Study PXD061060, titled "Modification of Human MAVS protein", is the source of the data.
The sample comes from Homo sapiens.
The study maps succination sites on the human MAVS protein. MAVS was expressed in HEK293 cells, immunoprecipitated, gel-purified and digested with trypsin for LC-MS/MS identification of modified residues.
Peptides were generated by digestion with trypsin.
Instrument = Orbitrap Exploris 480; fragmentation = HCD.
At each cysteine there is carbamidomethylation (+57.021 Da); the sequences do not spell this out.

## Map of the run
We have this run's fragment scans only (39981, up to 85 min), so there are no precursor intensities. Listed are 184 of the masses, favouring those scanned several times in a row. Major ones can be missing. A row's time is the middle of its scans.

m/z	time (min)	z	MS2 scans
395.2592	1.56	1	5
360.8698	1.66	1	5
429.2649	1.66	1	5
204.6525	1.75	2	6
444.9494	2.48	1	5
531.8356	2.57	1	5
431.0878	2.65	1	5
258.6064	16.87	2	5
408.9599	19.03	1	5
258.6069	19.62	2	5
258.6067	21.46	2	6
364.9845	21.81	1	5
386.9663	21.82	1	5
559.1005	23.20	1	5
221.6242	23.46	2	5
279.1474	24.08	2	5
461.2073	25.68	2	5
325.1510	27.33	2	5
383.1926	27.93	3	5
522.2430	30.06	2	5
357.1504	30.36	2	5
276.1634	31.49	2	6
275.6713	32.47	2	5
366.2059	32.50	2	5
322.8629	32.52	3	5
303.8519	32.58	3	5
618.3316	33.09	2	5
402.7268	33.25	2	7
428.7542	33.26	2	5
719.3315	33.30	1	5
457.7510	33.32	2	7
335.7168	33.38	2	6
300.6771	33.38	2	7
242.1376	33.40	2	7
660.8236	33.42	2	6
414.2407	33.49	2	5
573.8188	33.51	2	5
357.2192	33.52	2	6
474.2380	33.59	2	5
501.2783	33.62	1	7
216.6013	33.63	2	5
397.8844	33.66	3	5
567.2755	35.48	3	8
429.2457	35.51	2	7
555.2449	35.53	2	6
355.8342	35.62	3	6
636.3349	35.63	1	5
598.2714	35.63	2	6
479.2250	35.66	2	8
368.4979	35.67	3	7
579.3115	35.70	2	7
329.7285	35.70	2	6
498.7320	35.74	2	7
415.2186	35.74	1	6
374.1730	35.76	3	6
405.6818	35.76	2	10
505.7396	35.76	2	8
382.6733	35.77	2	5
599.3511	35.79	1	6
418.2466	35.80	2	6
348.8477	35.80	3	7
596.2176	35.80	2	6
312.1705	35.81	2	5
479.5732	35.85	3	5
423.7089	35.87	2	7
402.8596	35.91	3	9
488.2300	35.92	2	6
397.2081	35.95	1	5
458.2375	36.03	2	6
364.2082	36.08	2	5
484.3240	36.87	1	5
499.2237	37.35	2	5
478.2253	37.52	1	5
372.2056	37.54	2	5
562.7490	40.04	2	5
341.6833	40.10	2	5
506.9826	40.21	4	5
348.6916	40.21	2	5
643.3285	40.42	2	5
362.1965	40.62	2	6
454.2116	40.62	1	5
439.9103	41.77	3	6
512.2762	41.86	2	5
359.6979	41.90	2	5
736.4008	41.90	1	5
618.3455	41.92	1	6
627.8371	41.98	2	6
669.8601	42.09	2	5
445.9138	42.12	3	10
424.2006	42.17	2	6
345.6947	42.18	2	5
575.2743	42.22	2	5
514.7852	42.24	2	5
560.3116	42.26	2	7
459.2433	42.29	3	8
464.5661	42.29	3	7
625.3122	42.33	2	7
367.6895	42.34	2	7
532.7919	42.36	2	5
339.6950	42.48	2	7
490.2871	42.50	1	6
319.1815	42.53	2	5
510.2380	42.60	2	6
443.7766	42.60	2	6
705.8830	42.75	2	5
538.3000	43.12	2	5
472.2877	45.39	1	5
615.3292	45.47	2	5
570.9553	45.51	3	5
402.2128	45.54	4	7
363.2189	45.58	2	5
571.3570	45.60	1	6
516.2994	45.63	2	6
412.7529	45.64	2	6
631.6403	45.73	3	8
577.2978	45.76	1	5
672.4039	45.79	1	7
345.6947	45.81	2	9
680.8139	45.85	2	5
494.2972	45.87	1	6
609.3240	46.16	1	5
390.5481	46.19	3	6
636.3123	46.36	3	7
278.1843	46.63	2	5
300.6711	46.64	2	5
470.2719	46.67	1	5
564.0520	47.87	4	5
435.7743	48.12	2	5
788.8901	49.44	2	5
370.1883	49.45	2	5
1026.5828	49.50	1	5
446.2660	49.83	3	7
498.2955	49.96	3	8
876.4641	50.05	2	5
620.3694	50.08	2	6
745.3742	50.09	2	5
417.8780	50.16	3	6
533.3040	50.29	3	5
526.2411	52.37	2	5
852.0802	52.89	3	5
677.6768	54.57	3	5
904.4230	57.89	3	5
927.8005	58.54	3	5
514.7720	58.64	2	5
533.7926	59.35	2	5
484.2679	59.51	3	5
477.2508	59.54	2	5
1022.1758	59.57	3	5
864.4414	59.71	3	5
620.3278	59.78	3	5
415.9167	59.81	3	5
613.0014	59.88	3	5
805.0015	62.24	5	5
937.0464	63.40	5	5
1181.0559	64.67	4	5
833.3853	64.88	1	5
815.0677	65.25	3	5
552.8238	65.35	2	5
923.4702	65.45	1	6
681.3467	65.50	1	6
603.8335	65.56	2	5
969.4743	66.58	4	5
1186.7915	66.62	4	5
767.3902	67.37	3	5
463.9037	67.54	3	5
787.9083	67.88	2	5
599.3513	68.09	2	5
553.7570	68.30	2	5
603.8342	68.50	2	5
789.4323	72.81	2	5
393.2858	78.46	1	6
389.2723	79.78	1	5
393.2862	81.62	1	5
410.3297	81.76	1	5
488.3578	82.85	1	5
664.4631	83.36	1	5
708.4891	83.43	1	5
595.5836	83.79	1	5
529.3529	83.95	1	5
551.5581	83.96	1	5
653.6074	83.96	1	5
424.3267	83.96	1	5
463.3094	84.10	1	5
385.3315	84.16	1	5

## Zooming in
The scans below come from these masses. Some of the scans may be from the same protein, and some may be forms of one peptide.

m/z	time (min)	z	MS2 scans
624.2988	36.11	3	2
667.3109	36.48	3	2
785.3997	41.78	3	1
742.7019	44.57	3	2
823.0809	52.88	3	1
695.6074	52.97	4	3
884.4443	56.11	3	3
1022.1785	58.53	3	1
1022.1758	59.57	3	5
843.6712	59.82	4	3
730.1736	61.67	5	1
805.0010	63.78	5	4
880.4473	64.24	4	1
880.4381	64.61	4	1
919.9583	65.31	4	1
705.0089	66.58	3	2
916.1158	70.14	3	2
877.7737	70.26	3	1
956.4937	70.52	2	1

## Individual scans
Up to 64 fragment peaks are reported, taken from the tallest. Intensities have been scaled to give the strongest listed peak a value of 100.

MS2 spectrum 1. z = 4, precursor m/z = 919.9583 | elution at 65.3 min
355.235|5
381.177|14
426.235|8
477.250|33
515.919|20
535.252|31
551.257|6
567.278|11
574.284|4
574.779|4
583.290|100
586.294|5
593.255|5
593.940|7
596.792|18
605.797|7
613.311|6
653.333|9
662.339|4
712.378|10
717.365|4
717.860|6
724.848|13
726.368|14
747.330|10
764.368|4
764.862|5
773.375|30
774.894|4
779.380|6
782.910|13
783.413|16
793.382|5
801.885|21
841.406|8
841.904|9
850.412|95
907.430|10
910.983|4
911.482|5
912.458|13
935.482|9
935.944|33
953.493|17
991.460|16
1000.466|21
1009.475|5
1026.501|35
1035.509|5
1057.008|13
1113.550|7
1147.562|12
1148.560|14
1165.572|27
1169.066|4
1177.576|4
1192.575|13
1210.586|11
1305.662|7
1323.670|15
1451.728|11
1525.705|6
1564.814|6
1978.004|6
What each peak is: 586.294: y5, 953.493: y9, 477.250: y9(2+), 1165.572: y11, 583.290: y11(2+), 724.848: y14(2+), 773.375: y15(2+), 515.919: y15(3+), 801.885: y16(2+), 850.412: y17(2+), 567.278: y17(3+), 907.430: y18(2+), 935.944: y19(2+), 1000.466: y20(2+), 1057.008: y21(2+), 1113.550: y22(2+), 1177.576: y23(2+), 613.311: b6, 712.378: b7, 783.413: b8, 912.458: b9, 1026.501: b10, 1210.586: b12, 605.797: b12(2+), 1323.670: b13, 662.339: b13(2+), 1451.728: b14, 726.368: b14(2+), 1564.814: b15, 782.910: b15(2+), 1978.004: b19, 935.482: y9-H2O, 1147.562: y11-H2O, 574.284: y11-H2O(2+), 574.779: y11-NH3(2+), 764.368: y15-H2O(2+), 764.862: y15-NH3(2+), 841.406: y17-H2O(2+), 841.904: y17-NH3(2+), 991.460: y20-H2O(2+), 1169.066: y23-NH3(2+), 1009.475: b10-NH3, 1192.575: b12-H2O, 596.792: b12-H2O(2+), 1305.662: b13-H2O, 653.333: b13-H2O(2+), 717.365: b14-H2O(2+), 717.860: b14-NH3(2+), 355.235: internal IQL, 381.177: internal PPAD, 426.235: internal PSIQ, 535.252: internal PGPPAD, 593.255: internal PPADPD, 1148.560: y11-H2O isotope
Sequence: GTFGIHVAENPSIQLLEGNPGPPADPDGGPRPQADR (0.99)

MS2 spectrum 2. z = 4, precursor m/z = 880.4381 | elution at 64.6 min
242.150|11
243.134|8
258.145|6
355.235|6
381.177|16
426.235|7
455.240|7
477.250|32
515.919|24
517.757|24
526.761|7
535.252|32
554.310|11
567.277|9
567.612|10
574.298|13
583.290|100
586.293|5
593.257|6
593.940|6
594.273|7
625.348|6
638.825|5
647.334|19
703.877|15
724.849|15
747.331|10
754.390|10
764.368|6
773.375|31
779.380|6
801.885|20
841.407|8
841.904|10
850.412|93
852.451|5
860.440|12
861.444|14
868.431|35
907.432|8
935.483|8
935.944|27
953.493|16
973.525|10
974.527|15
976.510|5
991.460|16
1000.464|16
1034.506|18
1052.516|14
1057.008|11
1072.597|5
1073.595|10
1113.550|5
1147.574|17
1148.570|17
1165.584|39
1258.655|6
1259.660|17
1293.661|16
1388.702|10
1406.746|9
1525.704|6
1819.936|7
Against scan 1, this peptide measures about 158.08 Da lighter. The peaks in common include that scan's y16(2+), y17(2+), y17(3+), y18(2+), y19(2+), y20(2+), y21(2+) and y22(2+). Shifted by that mass: that scan's b6 to 455.240 (b4 here), b7 to 554.310 (b5 here), b9 to 754.390 (b7 here), b10 to 868.431 (b8 here), b12 to 1052.516 (b10 here).
What each peak is: 586.293: y5, 953.493: y9, 477.250: y9(2+), 583.290: y11(2+), 724.849: y14(2+), 773.375: y15(2+), 515.919: y15(3+), 801.885: y16(2+), 850.412: y17(2+), 567.277: y17(3+), 907.432: y18(2+), 935.944: y19(2+), 1000.464: y20(2+), 1057.008: y21(2+), 1113.550: y22(2+), 455.240: b4, 554.310: b5, 625.348: b6, 754.390: b7, 868.431: b8, 1052.516: b10, 526.761: b10(2+), 1293.661: b12, 647.334: b12(2+), 1406.746: b13, 703.877: b13(2+), 1819.936: b17, 935.483: y9-H2O, 764.368: y15-H2O(2+), 841.407: y17-H2O(2+), 841.904: y17-NH3(2+), 991.460: y20-H2O(2+), 1034.506: b10-H2O, 517.757: b10-H2O(2+), 1148.570: b11-NH3, 574.298: b11-H2O(2+), 638.825: b12-NH3(2+), 242.150: internal IQ, 243.134: internal LE, 355.235: internal IQL, 381.177: internal PPAD, 426.235: internal PSIQ, 535.252: internal PGPPAD, 593.257: internal PPADPD, 567.612: y17(3+) isotope
Sequence: FGIHVAENPSIQLLEGNPGPPADPDGGPRPQADR (0.99)

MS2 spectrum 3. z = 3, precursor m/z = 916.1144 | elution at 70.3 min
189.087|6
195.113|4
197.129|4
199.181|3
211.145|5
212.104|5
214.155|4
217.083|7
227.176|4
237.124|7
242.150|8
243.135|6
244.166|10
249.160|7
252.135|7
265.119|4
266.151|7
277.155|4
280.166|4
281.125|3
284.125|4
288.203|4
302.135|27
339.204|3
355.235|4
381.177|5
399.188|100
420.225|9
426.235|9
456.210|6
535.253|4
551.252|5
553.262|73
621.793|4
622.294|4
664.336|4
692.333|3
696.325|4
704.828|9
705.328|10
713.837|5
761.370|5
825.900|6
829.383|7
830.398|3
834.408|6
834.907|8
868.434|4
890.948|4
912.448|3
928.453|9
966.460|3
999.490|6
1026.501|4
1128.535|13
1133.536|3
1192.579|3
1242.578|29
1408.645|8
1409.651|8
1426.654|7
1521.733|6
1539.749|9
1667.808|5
What each peak is: 302.135: y3, 399.188: y4, 456.210: y5, 553.262: y6, 966.460: y10, 217.083: b2, 692.333: b7, 829.383: b8, 928.453: b9, 999.490: b10, 1128.535: b11, 1242.578: b12, 621.793: b12(2+), 1426.654: b14, 713.837: b14(2+), 1539.749: b15, 1667.808: b16, 834.408: b16(2+), 890.948: b17(2+), 284.125: y3-H2O, 381.177: y4-H2O, 535.253: y6-H2O, 1408.645: b14-H2O, 704.828: b14-H2O(2+), 705.328: b14-NH3(2+), 1521.733: b15-H2O, 761.370: b15-H2O(2+), 825.900: b16-NH3(2+), 189.087: a2, 664.336: a7, 195.113: internal PP, 199.181: internal LL-CO, 212.104: internal NP, 214.155: internal IQ-CO, 227.176: internal LL, 242.150: internal IQ, 243.135: internal LE, 252.135: internal PGP, 266.151: internal PPA, 355.235: internal IQL, 420.225: internal PGPPA, 426.235: internal PSIQ, 622.294: b12(2+) isotope, 834.907: b16(2+) isotope, 1409.651: b14-H2O isotope
Sequence: SEGTFGIHVAENPSIQLLEGNPGPPAD (0.99)

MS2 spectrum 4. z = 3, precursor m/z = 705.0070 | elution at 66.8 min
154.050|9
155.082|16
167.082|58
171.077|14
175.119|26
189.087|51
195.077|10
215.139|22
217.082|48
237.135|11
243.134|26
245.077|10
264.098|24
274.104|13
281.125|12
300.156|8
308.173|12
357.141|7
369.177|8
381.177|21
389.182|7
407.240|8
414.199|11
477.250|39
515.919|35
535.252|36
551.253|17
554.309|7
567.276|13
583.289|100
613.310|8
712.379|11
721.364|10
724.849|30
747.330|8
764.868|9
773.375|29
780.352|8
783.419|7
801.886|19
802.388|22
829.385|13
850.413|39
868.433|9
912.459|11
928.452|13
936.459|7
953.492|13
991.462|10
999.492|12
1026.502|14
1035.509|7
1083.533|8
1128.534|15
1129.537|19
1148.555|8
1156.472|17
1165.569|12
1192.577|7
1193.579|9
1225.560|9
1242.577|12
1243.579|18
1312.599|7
Compared with scan 2, the neutral mass is about 1405.72 Da lighter. The peaks in common include scan 2's y9, y9(2+), y11(2+), y14(2+), y15(2+), y16(2+) and y17(2+).
What each peak is: 175.119: y1, 953.492: y9, 477.250: y9(2+), 1165.569: y11, 583.289: y11(2+), 724.849: y14(2+), 773.375: y15(2+), 801.886: y16(2+), 850.413: y17(2+), 243.134: b2, 300.156: b3, 414.199: b4, 936.459: y9-NH3, 1148.555: y11-NH3, 764.868: y15-NH3(2+), 991.462: y20-H2O(2+), 215.139: a2, 381.177: internal PPAD, 535.252: internal PGPPAD, 802.388: y16(2+) isotope
Sequence: LEGNPGPPADPDGGPRPQADR (0.90)

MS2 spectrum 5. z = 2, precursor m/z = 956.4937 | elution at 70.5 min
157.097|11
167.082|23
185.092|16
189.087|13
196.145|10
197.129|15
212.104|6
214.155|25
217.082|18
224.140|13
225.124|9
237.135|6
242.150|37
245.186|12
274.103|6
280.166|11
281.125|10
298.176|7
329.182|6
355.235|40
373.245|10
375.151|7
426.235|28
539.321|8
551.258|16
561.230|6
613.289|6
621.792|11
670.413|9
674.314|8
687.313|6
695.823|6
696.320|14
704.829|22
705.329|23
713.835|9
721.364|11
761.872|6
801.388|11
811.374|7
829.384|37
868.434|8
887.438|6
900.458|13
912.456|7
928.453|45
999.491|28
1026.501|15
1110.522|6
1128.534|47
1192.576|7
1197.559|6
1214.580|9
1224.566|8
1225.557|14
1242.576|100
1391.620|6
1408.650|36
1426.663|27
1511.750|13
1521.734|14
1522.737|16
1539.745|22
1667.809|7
Against scan 3, the neutral mass is about 834.35 Da lighter. Recurring here: scan 3's b10, b11, b12, b12(2+), b14, b14(2+), b15 and b16.
What each peak is: 245.186: y2, 373.245: y3, 670.413: y6, 217.082: b2, 274.103: b3, 375.151: b4, 829.384: b8, 928.453: b9, 999.491: b10, 1128.534: b11, 1242.576: b12, 621.792: b12(2+), 1426.663: b14, 713.835: b14(2+), 1539.745: b15, 1667.809: b16, 355.235: y3-H2O, 561.230: b6-H2O, 674.314: b7-H2O, 811.374: b8-H2O, 1110.522: b11-H2O, 1224.566: b12-H2O, 1225.557: b12-NH3, 1408.650: b14-H2O, 704.829: b14-H2O(2+), 1521.734: b15-H2O, 189.087: a2, 801.388: a8, 900.458: a9, 1214.580: a12, 1511.750: a15, 157.097: internal PS-CO, 167.082: internal PS-H2O, 185.092: internal PS, 212.104: internal NP, 214.155: internal IQ-CO, 237.135: internal HV, 242.150: internal IQ, 280.166: internal PSI-H2O, 298.176: internal PSI, 329.182: internal SIQ, 426.235: internal PSIQ, 539.321: internal PSIQL, 705.329: b14-H2O(2+) isotope, 1522.737: b15-H2O isotope
Sequence: SEGTFGIHVAENPSIQLL (0.99)

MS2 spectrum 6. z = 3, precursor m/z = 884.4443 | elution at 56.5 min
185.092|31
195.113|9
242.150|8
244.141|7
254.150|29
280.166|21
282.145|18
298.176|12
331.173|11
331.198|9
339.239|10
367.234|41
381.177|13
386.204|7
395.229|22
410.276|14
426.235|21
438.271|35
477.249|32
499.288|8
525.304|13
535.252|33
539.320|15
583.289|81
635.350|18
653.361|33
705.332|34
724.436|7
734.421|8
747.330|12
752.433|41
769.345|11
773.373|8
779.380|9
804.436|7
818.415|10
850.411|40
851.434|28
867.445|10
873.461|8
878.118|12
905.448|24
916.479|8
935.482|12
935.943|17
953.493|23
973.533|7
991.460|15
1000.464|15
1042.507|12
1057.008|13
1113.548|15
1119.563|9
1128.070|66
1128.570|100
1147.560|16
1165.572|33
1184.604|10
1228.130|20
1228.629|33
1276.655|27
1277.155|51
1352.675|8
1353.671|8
Compared with scan 4, the neutral mass is about 538.31 Da heavier. Shared peaks include scan 4's y9, y9(2+), y11, y11(2+), y15(2+) and y17(2+).
What each peak is: 953.493: y9, 477.249: y9(2+), 1165.572: y11, 583.289: y11(2+), 773.373: y15(2+), 850.411: y17(2+), 935.943: y19(2+), 1000.464: y20(2+), 1057.008: y21(2+), 1113.548: y22(2+), 185.092: b2, 298.176: b3, 426.235: b4, 539.320: b5, 1147.560: y11-H2O, 991.460: y20-H2O(2+), 280.166: b3-H2O, 935.482: b9-NH3, 381.177: internal PPAD, 535.252: internal PGPPAD
Sequence: PSIQLLEGNPGPPADPDGGPRPQADR (0.90)

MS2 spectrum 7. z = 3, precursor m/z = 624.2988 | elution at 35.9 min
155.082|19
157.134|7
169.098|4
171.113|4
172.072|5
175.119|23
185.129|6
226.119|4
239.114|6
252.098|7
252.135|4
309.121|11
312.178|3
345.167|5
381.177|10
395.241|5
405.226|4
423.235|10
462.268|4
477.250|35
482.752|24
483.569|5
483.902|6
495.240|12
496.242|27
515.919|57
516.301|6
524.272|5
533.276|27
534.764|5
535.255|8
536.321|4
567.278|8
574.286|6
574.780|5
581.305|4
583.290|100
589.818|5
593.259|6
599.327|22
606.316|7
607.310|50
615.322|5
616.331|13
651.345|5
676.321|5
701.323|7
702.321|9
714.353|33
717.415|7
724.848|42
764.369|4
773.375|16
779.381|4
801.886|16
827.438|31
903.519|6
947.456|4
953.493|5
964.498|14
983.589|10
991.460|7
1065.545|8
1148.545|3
Compared with scan 4, the neutral mass is about 242.12 Da lighter. Shared peaks include that scan's y1, y9, y9(2+), y11(2+), y14(2+), y15(2+) and y16(2+). Moved by the same mass: scan 4's b4 to 172.072 (b2 here).
What each peak is: 175.119: y1, 953.493: y9, 477.250: y9(2+), 534.764: y10(2+), 583.290: y11(2+), 676.321: y13(2+), 724.848: y14(2+), 773.375: y15(2+), 801.886: y16(2+), 567.278: y17(3+), 172.072: b2, 1148.545: y11-NH3, 574.286: y11-H2O(2+), 574.780: y11-NH3(2+), 764.369: y15-H2O(2+), 252.098: b3-NH3, 309.121: b4-NH3, 252.135: internal PGP, 381.177: internal PPAD, 535.255: internal PGPPAD, 593.259: internal PPADPD
Sequence: GNPGPPADPDGGPRPQADR (0.99)

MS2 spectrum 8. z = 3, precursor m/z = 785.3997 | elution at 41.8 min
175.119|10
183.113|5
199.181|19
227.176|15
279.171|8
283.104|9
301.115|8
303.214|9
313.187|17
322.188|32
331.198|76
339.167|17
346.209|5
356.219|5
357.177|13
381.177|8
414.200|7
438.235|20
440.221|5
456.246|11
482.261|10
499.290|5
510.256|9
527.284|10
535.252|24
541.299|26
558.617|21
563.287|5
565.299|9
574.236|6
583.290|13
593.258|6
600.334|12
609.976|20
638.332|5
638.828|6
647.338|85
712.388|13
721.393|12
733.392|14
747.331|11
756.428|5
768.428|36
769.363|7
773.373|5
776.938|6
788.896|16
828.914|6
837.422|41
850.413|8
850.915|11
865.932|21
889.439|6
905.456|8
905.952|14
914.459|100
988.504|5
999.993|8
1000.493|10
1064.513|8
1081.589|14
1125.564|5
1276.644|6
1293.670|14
What each peak is: 303.214: y2, 1081.589: y10, 541.299: y10(2+), 1293.670: y12, 647.338: y12(2+), 788.896: y15(2+), 837.422: y16(2+), 865.932: y17(2+), 914.459: y18(2+), 999.993: y20(2+), 1064.513: y21(2+), 227.176: b2, 356.219: b3, 527.284: b5, 1276.644: y12-NH3, 638.332: y12-H2O(2+), 638.828: y12-NH3(2+), 828.914: y16-NH3(2+), 905.456: y18-H2O(2+), 905.952: y18-NH3(2+), 510.256: b5-NH3, 199.181: a2, 499.290: a5, 283.104: internal EGN-H2O, 301.115: internal EGN, 381.177: internal PPAD, 414.200: internal LEGN, 535.252: internal PGPPAD, 593.258: internal PPADPD, 1000.493: y20(2+) isotope
Sequence: LLEGNPGPPADPDGGPRPQADRK (0.90)

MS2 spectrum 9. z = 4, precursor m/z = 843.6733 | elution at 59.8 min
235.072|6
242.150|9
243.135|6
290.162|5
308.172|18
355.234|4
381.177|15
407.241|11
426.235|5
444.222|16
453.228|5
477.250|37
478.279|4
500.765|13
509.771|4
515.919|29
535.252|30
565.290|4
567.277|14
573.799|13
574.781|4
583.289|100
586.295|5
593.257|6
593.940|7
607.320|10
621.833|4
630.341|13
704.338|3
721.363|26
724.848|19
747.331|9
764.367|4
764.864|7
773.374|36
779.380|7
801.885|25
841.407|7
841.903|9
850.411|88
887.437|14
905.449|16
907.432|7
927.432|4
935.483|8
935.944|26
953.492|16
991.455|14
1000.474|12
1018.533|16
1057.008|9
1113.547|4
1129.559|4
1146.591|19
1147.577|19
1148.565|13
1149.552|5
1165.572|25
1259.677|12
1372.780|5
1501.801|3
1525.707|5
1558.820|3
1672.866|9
Against scan 2, this peptide measures about 147.06 Da lighter. Shared peaks include scan 2's y16(2+), y17(2+), y17(3+), y18(2+), y19(2+), y20(2+), y21(2+) and y22(2+). Moved by the same mass: scan 2's b4 to 308.172 (b3 here), b5 to 407.241 (b4 here), b6 to 478.279 (b5 here), b7 to 607.320 (b6 here), b8 to 721.363 (b7 here).
What each peak is: 586.295: y5, 953.492: y9, 477.250: y9(2+), 1165.572: y11, 583.289: y11(2+), 724.848: y14(2+), 773.374: y15(2+), 515.919: y15(3+), 801.885: y16(2+), 850.411: y17(2+), 567.277: y17(3+), 907.432: y18(2+), 935.944: y19(2+), 1000.474: y20(2+), 1057.008: y21(2+), 1113.547: y22(2+), 308.172: b3, 407.241: b4, 478.279: b5, 607.320: b6, 721.363: b7, 905.449: b9, 453.228: b9(2+), 1018.533: b10, 509.771: b10(2+), 1146.591: b11, 573.799: b11(2+), 1259.677: b12, 630.341: b12(2+), 1501.801: b14, 1558.820: b15, 1672.866: b16, 935.483: y9-H2O, 574.781: y11-NH3(2+), 764.367: y15-H2O(2+), 764.864: y15-NH3(2+), 841.407: y17-H2O(2+), 841.903: y17-NH3(2+), 927.432: y19-NH3(2+), 991.455: y20-H2O(2+), 290.162: b3-H2O, 704.338: b7-NH3, 887.437: b9-H2O, 444.222: b9-H2O(2+), 500.765: b10-H2O(2+), 1129.559: b11-NH3, 565.290: b11-NH3(2+), 621.833: b12-NH3(2+), 242.150: internal IQ, 243.135: internal LE, 355.234: internal IQL, 381.177: internal PPAD, 426.235: internal PSIQ, 535.252: internal PGPPAD, 593.257: internal PPADPD
Sequence: GIHVAENPSIQLLEGNPGPPADPDGGPRPQADR (0.99)

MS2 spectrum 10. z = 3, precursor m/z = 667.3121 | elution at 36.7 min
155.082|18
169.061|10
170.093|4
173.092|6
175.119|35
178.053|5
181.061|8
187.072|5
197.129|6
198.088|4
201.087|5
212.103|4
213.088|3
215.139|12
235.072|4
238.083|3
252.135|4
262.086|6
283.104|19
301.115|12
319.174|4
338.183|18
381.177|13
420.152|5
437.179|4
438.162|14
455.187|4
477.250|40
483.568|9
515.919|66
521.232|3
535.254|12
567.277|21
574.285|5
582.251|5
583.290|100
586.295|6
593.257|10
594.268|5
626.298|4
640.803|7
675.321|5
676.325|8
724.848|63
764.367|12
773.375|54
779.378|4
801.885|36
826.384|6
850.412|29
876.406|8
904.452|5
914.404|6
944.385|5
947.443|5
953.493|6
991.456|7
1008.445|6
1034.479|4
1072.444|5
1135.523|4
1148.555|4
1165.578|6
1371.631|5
Against scan 4, this peptide measures about 113.08 Da lighter. The peaks in common include scan 4's y9, y9(2+), y11, y11(2+), y14(2+), y15(2+), y16(2+) and y17(2+). Moved by the same mass: that scan's b3 to 187.072 (b2 here), b4 to 301.115 (b3 here).
What each peak is: 175.119: y1, 586.295: y5, 953.493: y9, 477.250: y9(2+), 1165.578: y11, 583.290: y11(2+), 640.803: y12(2+), 676.325: y13(2+), 724.848: y14(2+), 773.375: y15(2+), 801.885: y16(2+), 850.412: y17(2+), 567.277: y17(3+), 187.072: b2, 301.115: b3, 455.187: b5, 1148.555: y11-NH3, 574.285: y11-H2O(2+), 764.367: y15-H2O(2+), 169.061: b2-H2O, 283.104: b3-H2O, 437.179: b5-H2O, 438.162: b5-NH3, 914.404: b10-H2O, 155.082: internal PG, 212.103: internal NP, 213.088: internal DP, 252.135: internal PGP, 381.177: internal PPAD, 535.254: internal PGPPAD, 593.257: internal PPADPD
Sequence: EGNPGPPADPDGGPRPQADR (0.99)

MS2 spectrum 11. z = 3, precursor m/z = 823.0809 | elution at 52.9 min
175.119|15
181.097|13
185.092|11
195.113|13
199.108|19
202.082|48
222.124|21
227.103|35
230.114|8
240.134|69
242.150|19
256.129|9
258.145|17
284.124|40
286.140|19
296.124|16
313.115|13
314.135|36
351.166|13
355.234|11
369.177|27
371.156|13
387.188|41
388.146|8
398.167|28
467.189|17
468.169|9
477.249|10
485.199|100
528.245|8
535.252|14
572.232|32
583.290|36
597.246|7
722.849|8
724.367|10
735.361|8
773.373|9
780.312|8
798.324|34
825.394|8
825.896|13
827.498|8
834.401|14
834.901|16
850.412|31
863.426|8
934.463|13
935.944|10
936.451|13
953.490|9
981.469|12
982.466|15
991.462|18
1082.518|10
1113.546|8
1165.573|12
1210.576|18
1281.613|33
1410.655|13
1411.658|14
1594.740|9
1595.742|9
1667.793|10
Against scan 6, the neutral mass is about 184.09 Da lighter. The peaks in common include scan 6's y9, y9(2+), y11, y11(2+), y15(2+), y17(2+), y19(2+) and y22(2+). Shifted by that mass: that scan's b4 to 242.150 (b2 here), b5 to 355.234 (b3 here).
What each peak is: 175.119: y1, 181.097: y3(2+), 953.490: y9, 477.249: y9(2+), 1165.573: y11, 583.290: y11(2+), 773.373: y15(2+), 850.412: y17(2+), 935.944: y19(2+), 1113.546: y22(2+), 242.150: b2, 355.234: b3, 991.462: y20-H2O(2+), 936.451: y19(2+) isotope
Sequence: IQLLEGNPGPPADPDGGPRPQADR (0.90)

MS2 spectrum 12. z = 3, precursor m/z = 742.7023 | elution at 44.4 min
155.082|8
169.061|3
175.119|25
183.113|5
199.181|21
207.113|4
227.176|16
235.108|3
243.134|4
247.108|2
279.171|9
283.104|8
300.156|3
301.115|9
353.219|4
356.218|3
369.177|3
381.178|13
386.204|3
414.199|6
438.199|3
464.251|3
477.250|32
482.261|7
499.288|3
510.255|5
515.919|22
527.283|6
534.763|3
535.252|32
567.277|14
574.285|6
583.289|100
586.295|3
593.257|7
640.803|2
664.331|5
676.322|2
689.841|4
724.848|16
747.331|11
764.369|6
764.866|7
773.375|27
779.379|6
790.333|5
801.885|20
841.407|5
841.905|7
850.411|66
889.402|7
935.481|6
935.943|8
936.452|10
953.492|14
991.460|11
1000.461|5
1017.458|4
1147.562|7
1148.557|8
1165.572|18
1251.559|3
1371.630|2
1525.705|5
Compared with scan 4, this peptide measures about 113.09 Da heavier. The peaks in common include that scan's y9, y9(2+), y11, y11(2+), y14(2+), y15(2+), y16(2+) and y17(2+). Shifted by that mass: scan 4's b2 to 356.218 (b3 here), b4 to 527.283 (b5 here).
What each peak is: 175.119: y1, 586.295: y5, 953.492: y9, 477.250: y9(2+), 534.763: y10(2+), 1165.572: y11, 583.289: y11(2+), 640.803: y12(2+), 676.322: y13(2+), 724.848: y14(2+), 773.375: y15(2+), 801.885: y16(2+), 850.411: y17(2+), 935.943: y19(2+), 1000.461: y20(2+), 227.176: b2, 356.218: b3, 527.283: b5, 935.481: y9-H2O, 1147.562: y11-H2O, 574.285: y11-H2O(2+), 764.369: y15-H2O(2+), 764.866: y15-NH3(2+), 841.407: y17-H2O(2+), 841.905: y17-NH3(2+), 991.460: y20-H2O(2+), 510.255: b5-NH3, 664.331: b7-NH3, 199.181: a2, 499.288: a5, 155.082: internal PG, 243.134: internal LE, 283.104: internal EGN-H2O, 300.156: internal LEG, 301.115: internal EGN, 381.178: internal PPAD, 414.199: internal LEGN, 535.252: internal PGPPAD, 593.257: internal PPADPD, 936.452: y19(2+) isotope, 1148.557: y11-H2O isotope
Sequence: LLEGNPGPPADPDGGPRPQADR (0.99)

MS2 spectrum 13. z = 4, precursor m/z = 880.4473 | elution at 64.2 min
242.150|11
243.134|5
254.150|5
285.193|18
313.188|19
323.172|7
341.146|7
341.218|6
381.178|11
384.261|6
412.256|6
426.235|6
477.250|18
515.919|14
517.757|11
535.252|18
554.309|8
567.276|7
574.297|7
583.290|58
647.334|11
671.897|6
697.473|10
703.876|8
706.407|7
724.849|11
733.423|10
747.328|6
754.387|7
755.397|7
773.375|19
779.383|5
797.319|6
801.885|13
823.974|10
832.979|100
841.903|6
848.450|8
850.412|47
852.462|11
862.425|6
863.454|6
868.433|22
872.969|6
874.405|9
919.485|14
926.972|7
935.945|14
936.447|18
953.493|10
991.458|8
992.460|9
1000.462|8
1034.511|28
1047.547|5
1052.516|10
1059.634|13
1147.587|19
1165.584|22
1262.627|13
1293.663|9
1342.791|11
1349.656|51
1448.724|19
The same precursor as scan 2 and at about the same time. Recurring here: that scan's y14(2+), y15(2+), y15(3+), y16(2+), y17(2+), y17(3+), y19(2+) and y20(2+).
What each peak is: 953.493: y9, 477.250: y9(2+), 583.290: y11(2+), 724.849: y14(2+), 773.375: y15(2+), 515.919: y15(3+), 801.885: y16(2+), 850.412: y17(2+), 567.276: y17(3+), 935.945: y19(2+), 1000.462: y20(2+), 554.309: b5, 754.387: b7, 868.433: b8, 1052.516: b10, 1293.663: b12, 647.334: b12(2+), 703.876: b13(2+), 841.903: y17-NH3(2+), 991.458: y20-H2O(2+), 1034.511: b10-H2O, 517.757: b10-H2O(2+), 1147.587: b11-H2O, 574.297: b11-H2O(2+), 242.150: internal IQ, 243.134: internal LE, 323.172: internal GPPA, 341.146: internal ENP, 381.178: internal PPAD, 426.235: internal PSIQ, 535.252: internal PGPPAD, 936.447: y19(2+) isotope
Sequence: FGIHVAENPSIQLLEGNPGPPADPDGGPRPQADR (0.90)

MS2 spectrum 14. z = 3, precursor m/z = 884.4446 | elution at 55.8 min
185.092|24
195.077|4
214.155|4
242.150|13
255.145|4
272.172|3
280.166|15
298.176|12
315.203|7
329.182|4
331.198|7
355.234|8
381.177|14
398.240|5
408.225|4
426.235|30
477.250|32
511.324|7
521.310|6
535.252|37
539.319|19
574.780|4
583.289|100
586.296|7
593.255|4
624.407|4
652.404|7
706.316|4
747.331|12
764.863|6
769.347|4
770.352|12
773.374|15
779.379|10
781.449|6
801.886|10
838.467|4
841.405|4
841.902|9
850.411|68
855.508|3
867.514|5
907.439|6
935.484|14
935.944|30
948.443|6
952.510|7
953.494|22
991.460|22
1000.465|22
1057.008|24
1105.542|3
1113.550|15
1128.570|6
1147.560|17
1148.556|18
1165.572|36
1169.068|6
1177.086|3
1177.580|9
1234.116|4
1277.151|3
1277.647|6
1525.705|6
The same precursor as scan 6. Recurring here: that scan's y11, y11(2+), y15(2+), y17(2+), y19(2+), y20(2+), y21(2+) and y22(2+).
What each peak is: 586.296: y5, 953.494: y9, 477.250: y9(2+), 1165.572: y11, 583.289: y11(2+), 773.374: y15(2+), 801.886: y16(2+), 850.411: y17(2+), 907.439: y18(2+), 935.944: y19(2+), 1000.465: y20(2+), 1057.008: y21(2+), 1113.550: y22(2+), 1177.580: y23(2+), 1234.116: y24(2+), 1277.647: y25(2+), 185.092: b2, 298.176: b3, 426.235: b4, 539.319: b5, 652.404: b6, 781.449: b7, 838.467: b8, 952.510: b9, 1147.560: y11-H2O, 1148.556: y11-NH3, 574.780: y11-NH3(2+), 764.863: y15-NH3(2+), 841.405: y17-H2O(2+), 841.902: y17-NH3(2+), 991.460: y20-H2O(2+), 1169.068: y23-NH3(2+), 280.166: b3-H2O, 408.225: b4-H2O, 521.310: b5-H2O, 935.484: b9-NH3, 398.240: a4, 511.324: a5, 624.407: a6, 214.155: internal IQ-CO, 242.150: internal IQ, 329.182: internal SIQ, 355.234: internal IQL, 381.177: internal PPAD, 535.252: internal PGPPAD, 593.255: internal PPADPD
Sequence: PSIQLLEGNPGPPADPDGGPRPQADR (0.99)

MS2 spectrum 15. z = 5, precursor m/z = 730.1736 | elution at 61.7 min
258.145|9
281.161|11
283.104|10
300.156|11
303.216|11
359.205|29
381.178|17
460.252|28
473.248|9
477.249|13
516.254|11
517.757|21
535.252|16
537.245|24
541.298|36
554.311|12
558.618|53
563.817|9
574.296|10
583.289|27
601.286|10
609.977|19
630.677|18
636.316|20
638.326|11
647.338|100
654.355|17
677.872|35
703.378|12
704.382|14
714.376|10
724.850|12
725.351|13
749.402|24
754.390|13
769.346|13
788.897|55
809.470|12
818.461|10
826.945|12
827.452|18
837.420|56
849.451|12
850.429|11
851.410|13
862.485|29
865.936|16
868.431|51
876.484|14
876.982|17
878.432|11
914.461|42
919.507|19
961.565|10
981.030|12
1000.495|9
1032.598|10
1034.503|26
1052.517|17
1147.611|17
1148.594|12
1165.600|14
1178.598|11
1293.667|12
Against scan 13, the neutral mass is about 128.07 Da heavier. Shared peaks include that scan's b5, b7, b8, b10, b12 and b12(2+). Shifted by that mass, divided by the ion's charge: scan 13's y9(2+) to 541.298 (y10(2+) here), y14(2+) to 788.897 (y15(2+) here), y15(2+) to 837.420 (y16(2+) here), y15(3+) to 558.618 (y16(3+) here), y16(2+) to 865.936 (y17(2+) here).
What each peak is: 303.216: y2, 541.298: y10(2+), 788.897: y15(2+), 837.420: y16(2+), 558.618: y16(3+), 865.936: y17(2+), 914.461: y18(2+), 609.977: y18(3+), 554.311: b5, 754.390: b7, 868.431: b8, 1052.517: b10, 1165.600: b11, 1293.667: b12, 647.338: b12(2+), 1178.598: y11-H2O, 850.429: b8-H2O, 851.410: b8-NH3, 1034.503: b10-H2O, 517.757: b10-H2O(2+), 574.296: b11-H2O(2+), 638.326: b12-H2O(2+), 300.156: internal VAE, 381.178: internal PPAD, 535.252: internal PGPPAD
Sequence: FGIHVAENPSIQLLEGNPGPPADPDGGPRPQADRK (0.90)

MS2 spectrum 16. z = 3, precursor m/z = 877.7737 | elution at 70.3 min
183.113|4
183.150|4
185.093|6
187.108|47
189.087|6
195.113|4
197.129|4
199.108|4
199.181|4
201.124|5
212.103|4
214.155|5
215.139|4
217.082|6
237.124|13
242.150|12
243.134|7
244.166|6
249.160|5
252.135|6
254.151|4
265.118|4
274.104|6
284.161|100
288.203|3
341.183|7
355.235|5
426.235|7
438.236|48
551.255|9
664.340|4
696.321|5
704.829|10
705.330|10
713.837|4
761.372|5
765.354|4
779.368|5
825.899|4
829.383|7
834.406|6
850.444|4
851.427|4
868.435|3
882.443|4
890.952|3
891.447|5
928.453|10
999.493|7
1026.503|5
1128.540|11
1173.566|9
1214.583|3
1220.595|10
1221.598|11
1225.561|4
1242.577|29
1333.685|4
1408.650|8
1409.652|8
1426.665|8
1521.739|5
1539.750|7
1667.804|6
Relative to scan 3, this peptide measures about 115.02 Da lighter. Shared peaks include that scan's b11, b12, b14, b14(2+), b15, b16, b16(2+) and b17(2+). Shifted by that mass: scan 3's y3 to 187.108 (y2 here), y4 to 284.161 (y3 here), y5 to 341.183 (y4 here), y6 to 438.236 (y5 here), y10 to 851.427 (y9 here).
What each peak is: 187.108: y2, 284.161: y3, 341.183: y4, 438.236: y5, 851.427: y9, 217.082: b2, 274.104: b3, 829.383: b8, 928.453: b9, 999.493: b10, 1128.540: b11, 1242.577: b12, 1426.665: b14, 713.837: b14(2+), 1539.750: b15, 1667.804: b16, 834.406: b16(2+), 890.952: b17(2+), 1225.561: b12-NH3, 1408.650: b14-H2O, 704.829: b14-H2O(2+), 1521.739: b15-H2O, 761.372: b15-H2O(2+), 825.899: b16-NH3(2+), 882.443: b17-NH3(2+), 189.087: a2, 1214.583: a12, 183.113: internal SI-H2O, 185.093: internal PS, 195.113: internal PP, 201.124: internal SI, 212.103: internal NP, 214.155: internal IQ-CO, 215.139: internal LE-CO, 242.150: internal IQ, 243.134: internal LE, 252.135: internal PGP, 355.235: internal IQL, 426.235: internal PSIQ, 705.330: b14-H2O(2+) isotope, 891.447: b17(2+) isotope, 1409.652: b14-H2O isotope
Sequence: SEGTFGIHVAENPSIQLLEGNPGPPA (0.99)

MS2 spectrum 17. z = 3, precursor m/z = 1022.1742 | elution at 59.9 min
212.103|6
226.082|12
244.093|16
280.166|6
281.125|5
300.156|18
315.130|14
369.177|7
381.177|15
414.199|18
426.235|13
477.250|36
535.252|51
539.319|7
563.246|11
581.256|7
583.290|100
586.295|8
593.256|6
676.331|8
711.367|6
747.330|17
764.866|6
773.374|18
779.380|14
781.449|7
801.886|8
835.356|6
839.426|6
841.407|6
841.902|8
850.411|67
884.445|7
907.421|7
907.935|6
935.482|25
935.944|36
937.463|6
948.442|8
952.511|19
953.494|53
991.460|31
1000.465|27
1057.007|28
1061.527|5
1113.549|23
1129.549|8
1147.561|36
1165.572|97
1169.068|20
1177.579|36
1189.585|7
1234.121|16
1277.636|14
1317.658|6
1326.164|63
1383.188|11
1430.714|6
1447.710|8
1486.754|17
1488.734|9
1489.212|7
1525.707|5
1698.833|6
Against scan 9, this peptide measures about 307.16 Da lighter. Shared peaks include that scan's y11(2+), y15(2+), y16(2+), y17(2+), y19(2+), y20(2+), y21(2+) and y22(2+). Moved by the same mass: scan 9's b6 to 300.156 (b3 here), b7 to 414.199 (b4 here), b10 to 711.367 (b7 here), b11 to 839.426 (b8 here), b12 to 952.511 (b9 here).
What each peak is: 586.295: y5, 953.494: y9, 477.250: y9(2+), 1165.572: y11, 583.290: y11(2+), 773.374: y15(2+), 801.886: y16(2+), 850.411: y17(2+), 935.944: y19(2+), 1000.465: y20(2+), 1057.007: y21(2+), 1113.549: y22(2+), 1177.579: y23(2+), 1234.121: y24(2+), 1277.636: y25(2+), 1326.164: y26(2+), 1383.188: y27(2+), 1447.710: y28(2+), 300.156: b3, 414.199: b4, 711.367: b7, 839.426: b8, 952.511: b9, 1147.561: y11-H2O, 764.866: y15-NH3(2+), 841.407: y17-H2O(2+), 841.902: y17-NH3(2+), 991.460: y20-H2O(2+), 1169.068: y23-NH3(2+), 1317.658: y26-NH3(2+), 581.256: b6-NH3, 935.482: b9-NH3, 212.103: internal NP, 226.082: internal EN-H2O, 244.093: internal EN, 315.130: internal AEN, 381.177: internal PPAD, 426.235: internal PSIQ, 535.252: internal PGPPAD, 539.319: internal PSIQL, 593.256: internal PPADPD
Sequence: VAENPSIQLLEGNPGPPADPDGGPRPQADR (0.99)

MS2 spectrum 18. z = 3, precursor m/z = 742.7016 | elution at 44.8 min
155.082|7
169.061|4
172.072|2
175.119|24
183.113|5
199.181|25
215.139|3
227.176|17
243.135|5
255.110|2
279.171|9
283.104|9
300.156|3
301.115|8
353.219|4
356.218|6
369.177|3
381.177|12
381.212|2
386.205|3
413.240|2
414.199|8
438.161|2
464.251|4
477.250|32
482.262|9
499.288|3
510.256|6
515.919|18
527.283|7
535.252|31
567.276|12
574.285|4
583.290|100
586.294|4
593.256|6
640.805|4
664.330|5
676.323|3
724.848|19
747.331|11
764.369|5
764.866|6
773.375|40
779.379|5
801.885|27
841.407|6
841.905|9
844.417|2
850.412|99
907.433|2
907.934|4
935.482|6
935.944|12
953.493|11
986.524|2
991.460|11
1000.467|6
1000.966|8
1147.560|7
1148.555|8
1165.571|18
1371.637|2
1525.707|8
Same precursor as scan 12 and at about the same time. Recurring here: scan 12's y12(2+), y13(2+), y14(2+), y15(2+), y16(2+), y17(2+), y19(2+) and y20(2+).
What each peak is: 175.119: y1, 586.294: y5, 953.493: y9, 477.250: y9(2+), 1165.571: y11, 583.290: y11(2+), 640.805: y12(2+), 676.323: y13(2+), 724.848: y14(2+), 773.375: y15(2+), 801.885: y16(2+), 850.412: y17(2+), 907.433: y18(2+), 935.944: y19(2+), 1000.467: y20(2+), 227.176: b2, 356.218: b3, 413.240: b4, 527.283: b5, 935.482: y9-H2O, 1147.560: y11-H2O, 1148.555: y11-NH3, 574.285: y11-H2O(2+), 764.369: y15-H2O(2+), 764.866: y15-NH3(2+), 841.407: y17-H2O(2+), 841.905: y17-NH3(2+), 991.460: y20-H2O(2+), 510.256: b5-NH3, 664.330: b7-NH3, 199.181: a2, 499.288: a5, 155.082: internal PG, 172.072: internal GN, 215.139: internal LE-CO, 243.135: internal LE, 283.104: internal EGN-H2O, 300.156: internal LEG, 301.115: internal EGN, 381.177: internal PPAD, 414.199: internal LEGN, 535.252: internal PGPPAD, 593.256: internal PPADPD, 907.934: y18(2+) isotope, 1000.966: y20(2+) isotope
Sequence: LLEGNPGPPADPDGGPRPQADR (0.99)

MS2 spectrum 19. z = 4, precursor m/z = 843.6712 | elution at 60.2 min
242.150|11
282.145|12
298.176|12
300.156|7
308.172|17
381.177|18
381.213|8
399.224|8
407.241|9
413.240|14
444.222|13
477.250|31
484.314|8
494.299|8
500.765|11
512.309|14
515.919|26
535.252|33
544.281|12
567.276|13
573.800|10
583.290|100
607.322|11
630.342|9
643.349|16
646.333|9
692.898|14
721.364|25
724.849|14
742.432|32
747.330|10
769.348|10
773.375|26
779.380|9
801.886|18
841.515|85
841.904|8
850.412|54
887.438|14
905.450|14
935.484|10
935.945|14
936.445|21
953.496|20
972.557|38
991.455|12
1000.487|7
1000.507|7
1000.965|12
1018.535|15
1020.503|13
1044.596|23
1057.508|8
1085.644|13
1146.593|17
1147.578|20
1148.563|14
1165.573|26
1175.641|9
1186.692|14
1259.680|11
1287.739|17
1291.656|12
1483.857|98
The same precursor as scan 9 and at about the same time. The peaks in common include scan 9's y11(2+), y14(2+), y15(2+), y15(3+), y16(2+), y17(2+), y17(3+) and y19(2+).
What each peak is: 953.496: y9, 477.250: y9(2+), 1165.573: y11, 583.290: y11(2+), 724.849: y14(2+), 773.375: y15(2+), 515.919: y15(3+), 801.886: y16(2+), 850.412: y17(2+), 567.276: y17(3+), 935.945: y19(2+), 308.172: b3, 407.241: b4, 607.322: b6, 721.364: b7, 905.450: b9, 1018.535: b10, 1146.593: b11, 573.800: b11(2+), 1259.680: b12, 630.342: b12(2+), 935.484: y9-H2O, 841.904: y17-NH3(2+), 991.455: y20-H2O(2+), 887.438: b9-H2O, 444.222: b9-H2O(2+), 500.765: b10-H2O(2+), 242.150: internal IQ, 282.145: internal VAE-H2O, 298.176: internal PSI, 300.156: internal VAE, 381.177: internal PPAD, 413.240: internal LLEG, 535.252: internal PGPPAD, 936.445: y19(2+) isotope
Sequence: GIHVAENPSIQLLEGNPGPPADPDGGPRPQADR (0.90)

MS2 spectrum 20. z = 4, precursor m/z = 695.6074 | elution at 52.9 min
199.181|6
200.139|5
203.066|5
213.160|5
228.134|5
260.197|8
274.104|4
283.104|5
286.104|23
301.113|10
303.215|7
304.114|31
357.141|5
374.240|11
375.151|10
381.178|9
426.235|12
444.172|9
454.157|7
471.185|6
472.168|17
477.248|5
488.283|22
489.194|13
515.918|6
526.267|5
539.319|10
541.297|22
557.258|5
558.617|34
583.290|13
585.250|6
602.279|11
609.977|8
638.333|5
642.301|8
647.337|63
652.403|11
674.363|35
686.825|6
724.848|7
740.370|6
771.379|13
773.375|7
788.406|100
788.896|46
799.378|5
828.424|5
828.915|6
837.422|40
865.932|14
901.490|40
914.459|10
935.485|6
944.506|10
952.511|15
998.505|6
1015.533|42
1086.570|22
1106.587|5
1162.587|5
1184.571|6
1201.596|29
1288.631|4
Relative to scan 14, this peptide measures about 128.09 Da heavier. Recurring here: that scan's b4, b5, b6 and b9. Moved by the same mass, divided by the ion's charge: scan 14's y9(2+) to 541.297 (y10(2+) here), y11(2+) to 647.337 (y12(2+) here), y15(2+) to 837.422 (y16(2+) here), y16(2+) to 865.932 (y17(2+) here), y17(2+) to 914.459 (y18(2+) here).
What each peak is: 303.215: y2, 541.297: y10(2+), 647.337: y12(2+), 740.370: y14(2+), 788.896: y15(2+), 526.267: y15(3+), 837.422: y16(2+), 558.617: y16(3+), 865.932: y17(2+), 914.459: y18(2+), 609.977: y18(3+), 426.235: b4, 539.319: b5, 652.403: b6, 952.511: b9, 1106.587: b11, 638.333: y12-H2O(2+), 828.424: y16-H2O(2+), 828.915: y16-NH3(2+), 935.485: b9-NH3, 283.104: internal EGN-H2O, 301.113: internal EGN, 381.178: internal PPAD
Sequence: PSIQLLEGNPGPPADPDGGPRPQADRK (0.90)

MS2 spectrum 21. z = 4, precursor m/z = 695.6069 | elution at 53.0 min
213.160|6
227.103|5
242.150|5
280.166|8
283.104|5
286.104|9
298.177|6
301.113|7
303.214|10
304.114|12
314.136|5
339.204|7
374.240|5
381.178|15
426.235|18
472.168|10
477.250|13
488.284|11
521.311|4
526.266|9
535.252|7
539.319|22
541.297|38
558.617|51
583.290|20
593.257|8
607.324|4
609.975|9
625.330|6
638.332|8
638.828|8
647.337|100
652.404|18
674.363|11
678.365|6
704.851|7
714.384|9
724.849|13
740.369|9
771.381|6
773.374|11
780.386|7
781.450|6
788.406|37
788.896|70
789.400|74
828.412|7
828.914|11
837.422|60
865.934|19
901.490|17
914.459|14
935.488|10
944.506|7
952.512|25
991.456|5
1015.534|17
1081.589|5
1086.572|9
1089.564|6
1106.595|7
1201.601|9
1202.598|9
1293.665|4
Same precursor as scan 20 and at about the same time. Shared peaks include scan 20's y14(2+), y15(2+), y15(3+), y16(2+), y16(3+), y17(2+), y18(2+) and y18(3+).
What each peak is: 303.214: y2, 714.384: y6, 1081.589: y10, 541.297: y10(2+), 1293.665: y12, 647.337: y12(2+), 704.851: y13(2+), 740.369: y14(2+), 788.896: y15(2+), 526.266: y15(3+), 837.422: y16(2+), 558.617: y16(3+), 865.934: y17(2+), 914.459: y18(2+), 609.975: y18(3+), 298.177: b3, 426.235: b4, 539.319: b5, 652.404: b6, 781.450: b7, 952.512: b9, 1106.595: b11, 638.332: y12-H2O(2+), 638.828: y12-NH3(2+), 780.386: y15-NH3(2+), 828.412: y16-H2O(2+), 828.914: y16-NH3(2+), 280.166: b3-H2O, 521.311: b5-H2O, 935.488: b9-NH3, 1089.564: b11-NH3, 242.150: internal IQ, 283.104: internal EGN-H2O, 301.113: internal EGN, 381.178: internal PPAD, 535.252: internal PGPPAD, 593.257: internal PPADPD, 789.400: y15(2+) isotope
Sequence: PSIQLLEGNPGPPADPDGGPRPQADRK (0.99)

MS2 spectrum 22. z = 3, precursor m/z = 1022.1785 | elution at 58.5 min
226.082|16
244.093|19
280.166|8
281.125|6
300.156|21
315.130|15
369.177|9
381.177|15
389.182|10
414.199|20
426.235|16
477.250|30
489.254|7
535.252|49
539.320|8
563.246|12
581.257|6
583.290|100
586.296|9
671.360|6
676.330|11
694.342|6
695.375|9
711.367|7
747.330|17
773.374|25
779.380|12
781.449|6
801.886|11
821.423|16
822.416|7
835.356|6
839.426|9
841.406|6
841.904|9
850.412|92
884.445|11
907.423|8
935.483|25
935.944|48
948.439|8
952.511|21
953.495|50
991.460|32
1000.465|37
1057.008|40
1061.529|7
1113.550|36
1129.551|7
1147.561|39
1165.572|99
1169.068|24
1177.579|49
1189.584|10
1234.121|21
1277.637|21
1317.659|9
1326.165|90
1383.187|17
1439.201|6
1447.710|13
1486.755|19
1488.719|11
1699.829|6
The same precursor as scan 17. The peaks in common include that scan's y21(2+), y22(2+), y23(2+), y24(2+), y25(2+), y26(2+), y27(2+) and y28(2+).
What each peak is: 586.296: y5, 953.495: y9, 477.250: y9(2+), 1165.572: y11, 583.290: y11(2+), 773.374: y15(2+), 801.886: y16(2+), 1699.829: y17, 850.412: y17(2+), 935.944: y19(2+), 1000.465: y20(2+), 1057.008: y21(2+), 1113.550: y22(2+), 1177.579: y23(2+), 1234.121: y24(2+), 1277.637: y25(2+), 1326.165: y26(2+), 1383.187: y27(2+), 1447.710: y28(2+), 300.156: b3, 414.199: b4, 711.367: b7, 839.426: b8, 952.511: b9, 822.416: y7-NH3, 1147.561: y11-H2O, 841.406: y17-H2O(2+), 841.904: y17-NH3(2+), 991.460: y20-H2O(2+), 1169.068: y23-NH3(2+), 1317.659: y26-NH3(2+), 1439.201: y28-NH3(2+), 581.257: b6-NH3, 694.342: b7-NH3, 821.423: b8-H2O, 935.483: b9-NH3, 226.082: internal EN-H2O, 244.093: internal EN, 315.130: internal AEN, 381.177: internal PPAD, 426.235: internal PSIQ, 535.252: internal PGPPAD, 539.320: internal PSIQL
Sequence: VAENPSIQLLEGNPGPPADPDGGPRPQADR (0.99)

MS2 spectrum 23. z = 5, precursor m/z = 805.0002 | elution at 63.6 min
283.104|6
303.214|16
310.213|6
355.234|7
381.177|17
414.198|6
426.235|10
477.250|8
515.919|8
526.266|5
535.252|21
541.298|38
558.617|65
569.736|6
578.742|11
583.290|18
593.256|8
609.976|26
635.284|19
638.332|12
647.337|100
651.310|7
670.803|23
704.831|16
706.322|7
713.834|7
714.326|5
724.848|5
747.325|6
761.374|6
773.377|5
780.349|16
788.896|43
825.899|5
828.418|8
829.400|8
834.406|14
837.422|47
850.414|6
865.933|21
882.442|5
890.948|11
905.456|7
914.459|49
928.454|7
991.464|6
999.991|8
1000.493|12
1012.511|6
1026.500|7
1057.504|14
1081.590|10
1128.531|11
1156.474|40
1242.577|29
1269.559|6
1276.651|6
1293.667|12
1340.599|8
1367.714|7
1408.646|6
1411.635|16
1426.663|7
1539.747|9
Compared with scan 15, the neutral mass is about 374.13 Da heavier. Recurring here: scan 15's y2, y10(2+), y15(2+), y16(2+), y16(3+), y17(2+), y18(2+) and y18(3+). Shifted by that mass: scan 15's b5 to 928.454 (b9 here), b7 to 1128.531 (b11 here), b8 to 1242.577 (b12 here), b10 to 1426.663 (b14 here), b11 to 1539.747 (b15 here).
What each peak is: 303.214: y2, 1081.590: y10, 541.298: y10(2+), 1293.667: y12, 647.337: y12(2+), 788.896: y15(2+), 526.266: y15(3+), 837.422: y16(2+), 558.617: y16(3+), 865.933: y17(2+), 914.459: y18(2+), 609.976: y18(3+), 999.991: y20(2+), 928.454: b9, 1128.531: b11, 1242.577: b12, 1426.663: b14, 713.834: b14(2+), 1539.747: b15, 834.406: b16(2+), 890.948: b17(2+), 1276.651: y12-NH3, 638.332: y12-H2O(2+), 828.418: y16-H2O(2+), 905.456: y18-H2O(2+), 1408.646: b14-H2O, 704.831: b14-H2O(2+), 761.374: b15-H2O(2+), 825.899: b16-NH3(2+), 882.442: b17-NH3(2+), 355.234: internal IQL, 381.177: internal PPAD, 414.198: internal VAEN, 426.235: internal PSIQ, 535.252: internal PGPPAD, 593.256: internal PPADPD, 1000.493: y20(2+) isotope
Sequence: SEGTFGIHVAENPSIQLLEGNPGPPADPDGGPRPQADRK (0.90)

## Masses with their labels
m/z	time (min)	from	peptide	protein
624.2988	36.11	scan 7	GNPGPPADPDGGPRPQADR	MAVS
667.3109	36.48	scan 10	EGNPGPPADPDGGPRPQADR	MAVS
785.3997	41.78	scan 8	LLEGNPGPPADPDGGPRPQADRK	MAVS
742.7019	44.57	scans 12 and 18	LLEGNPGPPADPDGGPRPQADR	MAVS
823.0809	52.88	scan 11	IQLLEGNPGPPADPDGGPRPQADR	MAVS
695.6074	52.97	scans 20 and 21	PSIQLLEGNPGPPADPDGGPRPQADRK	MAVS
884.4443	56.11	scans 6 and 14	PSIQLLEGNPGPPADPDGGPRPQADR	MAVS
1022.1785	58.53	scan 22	VAENPSIQLLEGNPGPPADPDGGPRPQADR	MAVS
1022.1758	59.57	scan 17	VAENPSIQLLEGNPGPPADPDGGPRPQADR	MAVS
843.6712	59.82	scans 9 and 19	GIHVAENPSIQLLEGNPGPPADPDGGPRPQADR	MAVS
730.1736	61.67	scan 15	FGIHVAENPSIQLLEGNPGPPADPDGGPRPQADRK	MAVS
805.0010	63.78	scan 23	SEGTFGIHVAENPSIQLLEGNPGPPADPDGGPRPQADRK	MAVS
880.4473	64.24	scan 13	FGIHVAENPSIQLLEGNPGPPADPDGGPRPQADR	MAVS
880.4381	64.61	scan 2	FGIHVAENPSIQLLEGNPGPPADPDGGPRPQADR	MAVS
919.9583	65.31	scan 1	GTFGIHVAENPSIQLLEGNPGPPADPDGGPRPQADR	MAVS
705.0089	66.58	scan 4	LEGNPGPPADPDGGPRPQADR	MAVS
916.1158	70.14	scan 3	SEGTFGIHVAENPSIQLLEGNPGPPAD	MAVS
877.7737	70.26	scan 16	SEGTFGIHVAENPSIQLLEGNPGPPA	MAVS
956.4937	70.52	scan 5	SEGTFGIHVAENPSIQLL	MAVS

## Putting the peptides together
- Scans 1, 2, 3, 4, 5, 6, 7, 8, 9, 10, 11, 12, 13, 14, 15, 16, 17, 18, 19, 20, 21, 22 and 23: 17 peptides of Mitochondrial antiviral-signaling protein (MAVS, Q7Z434). These scans cover residues 462-500 of its 540 residues.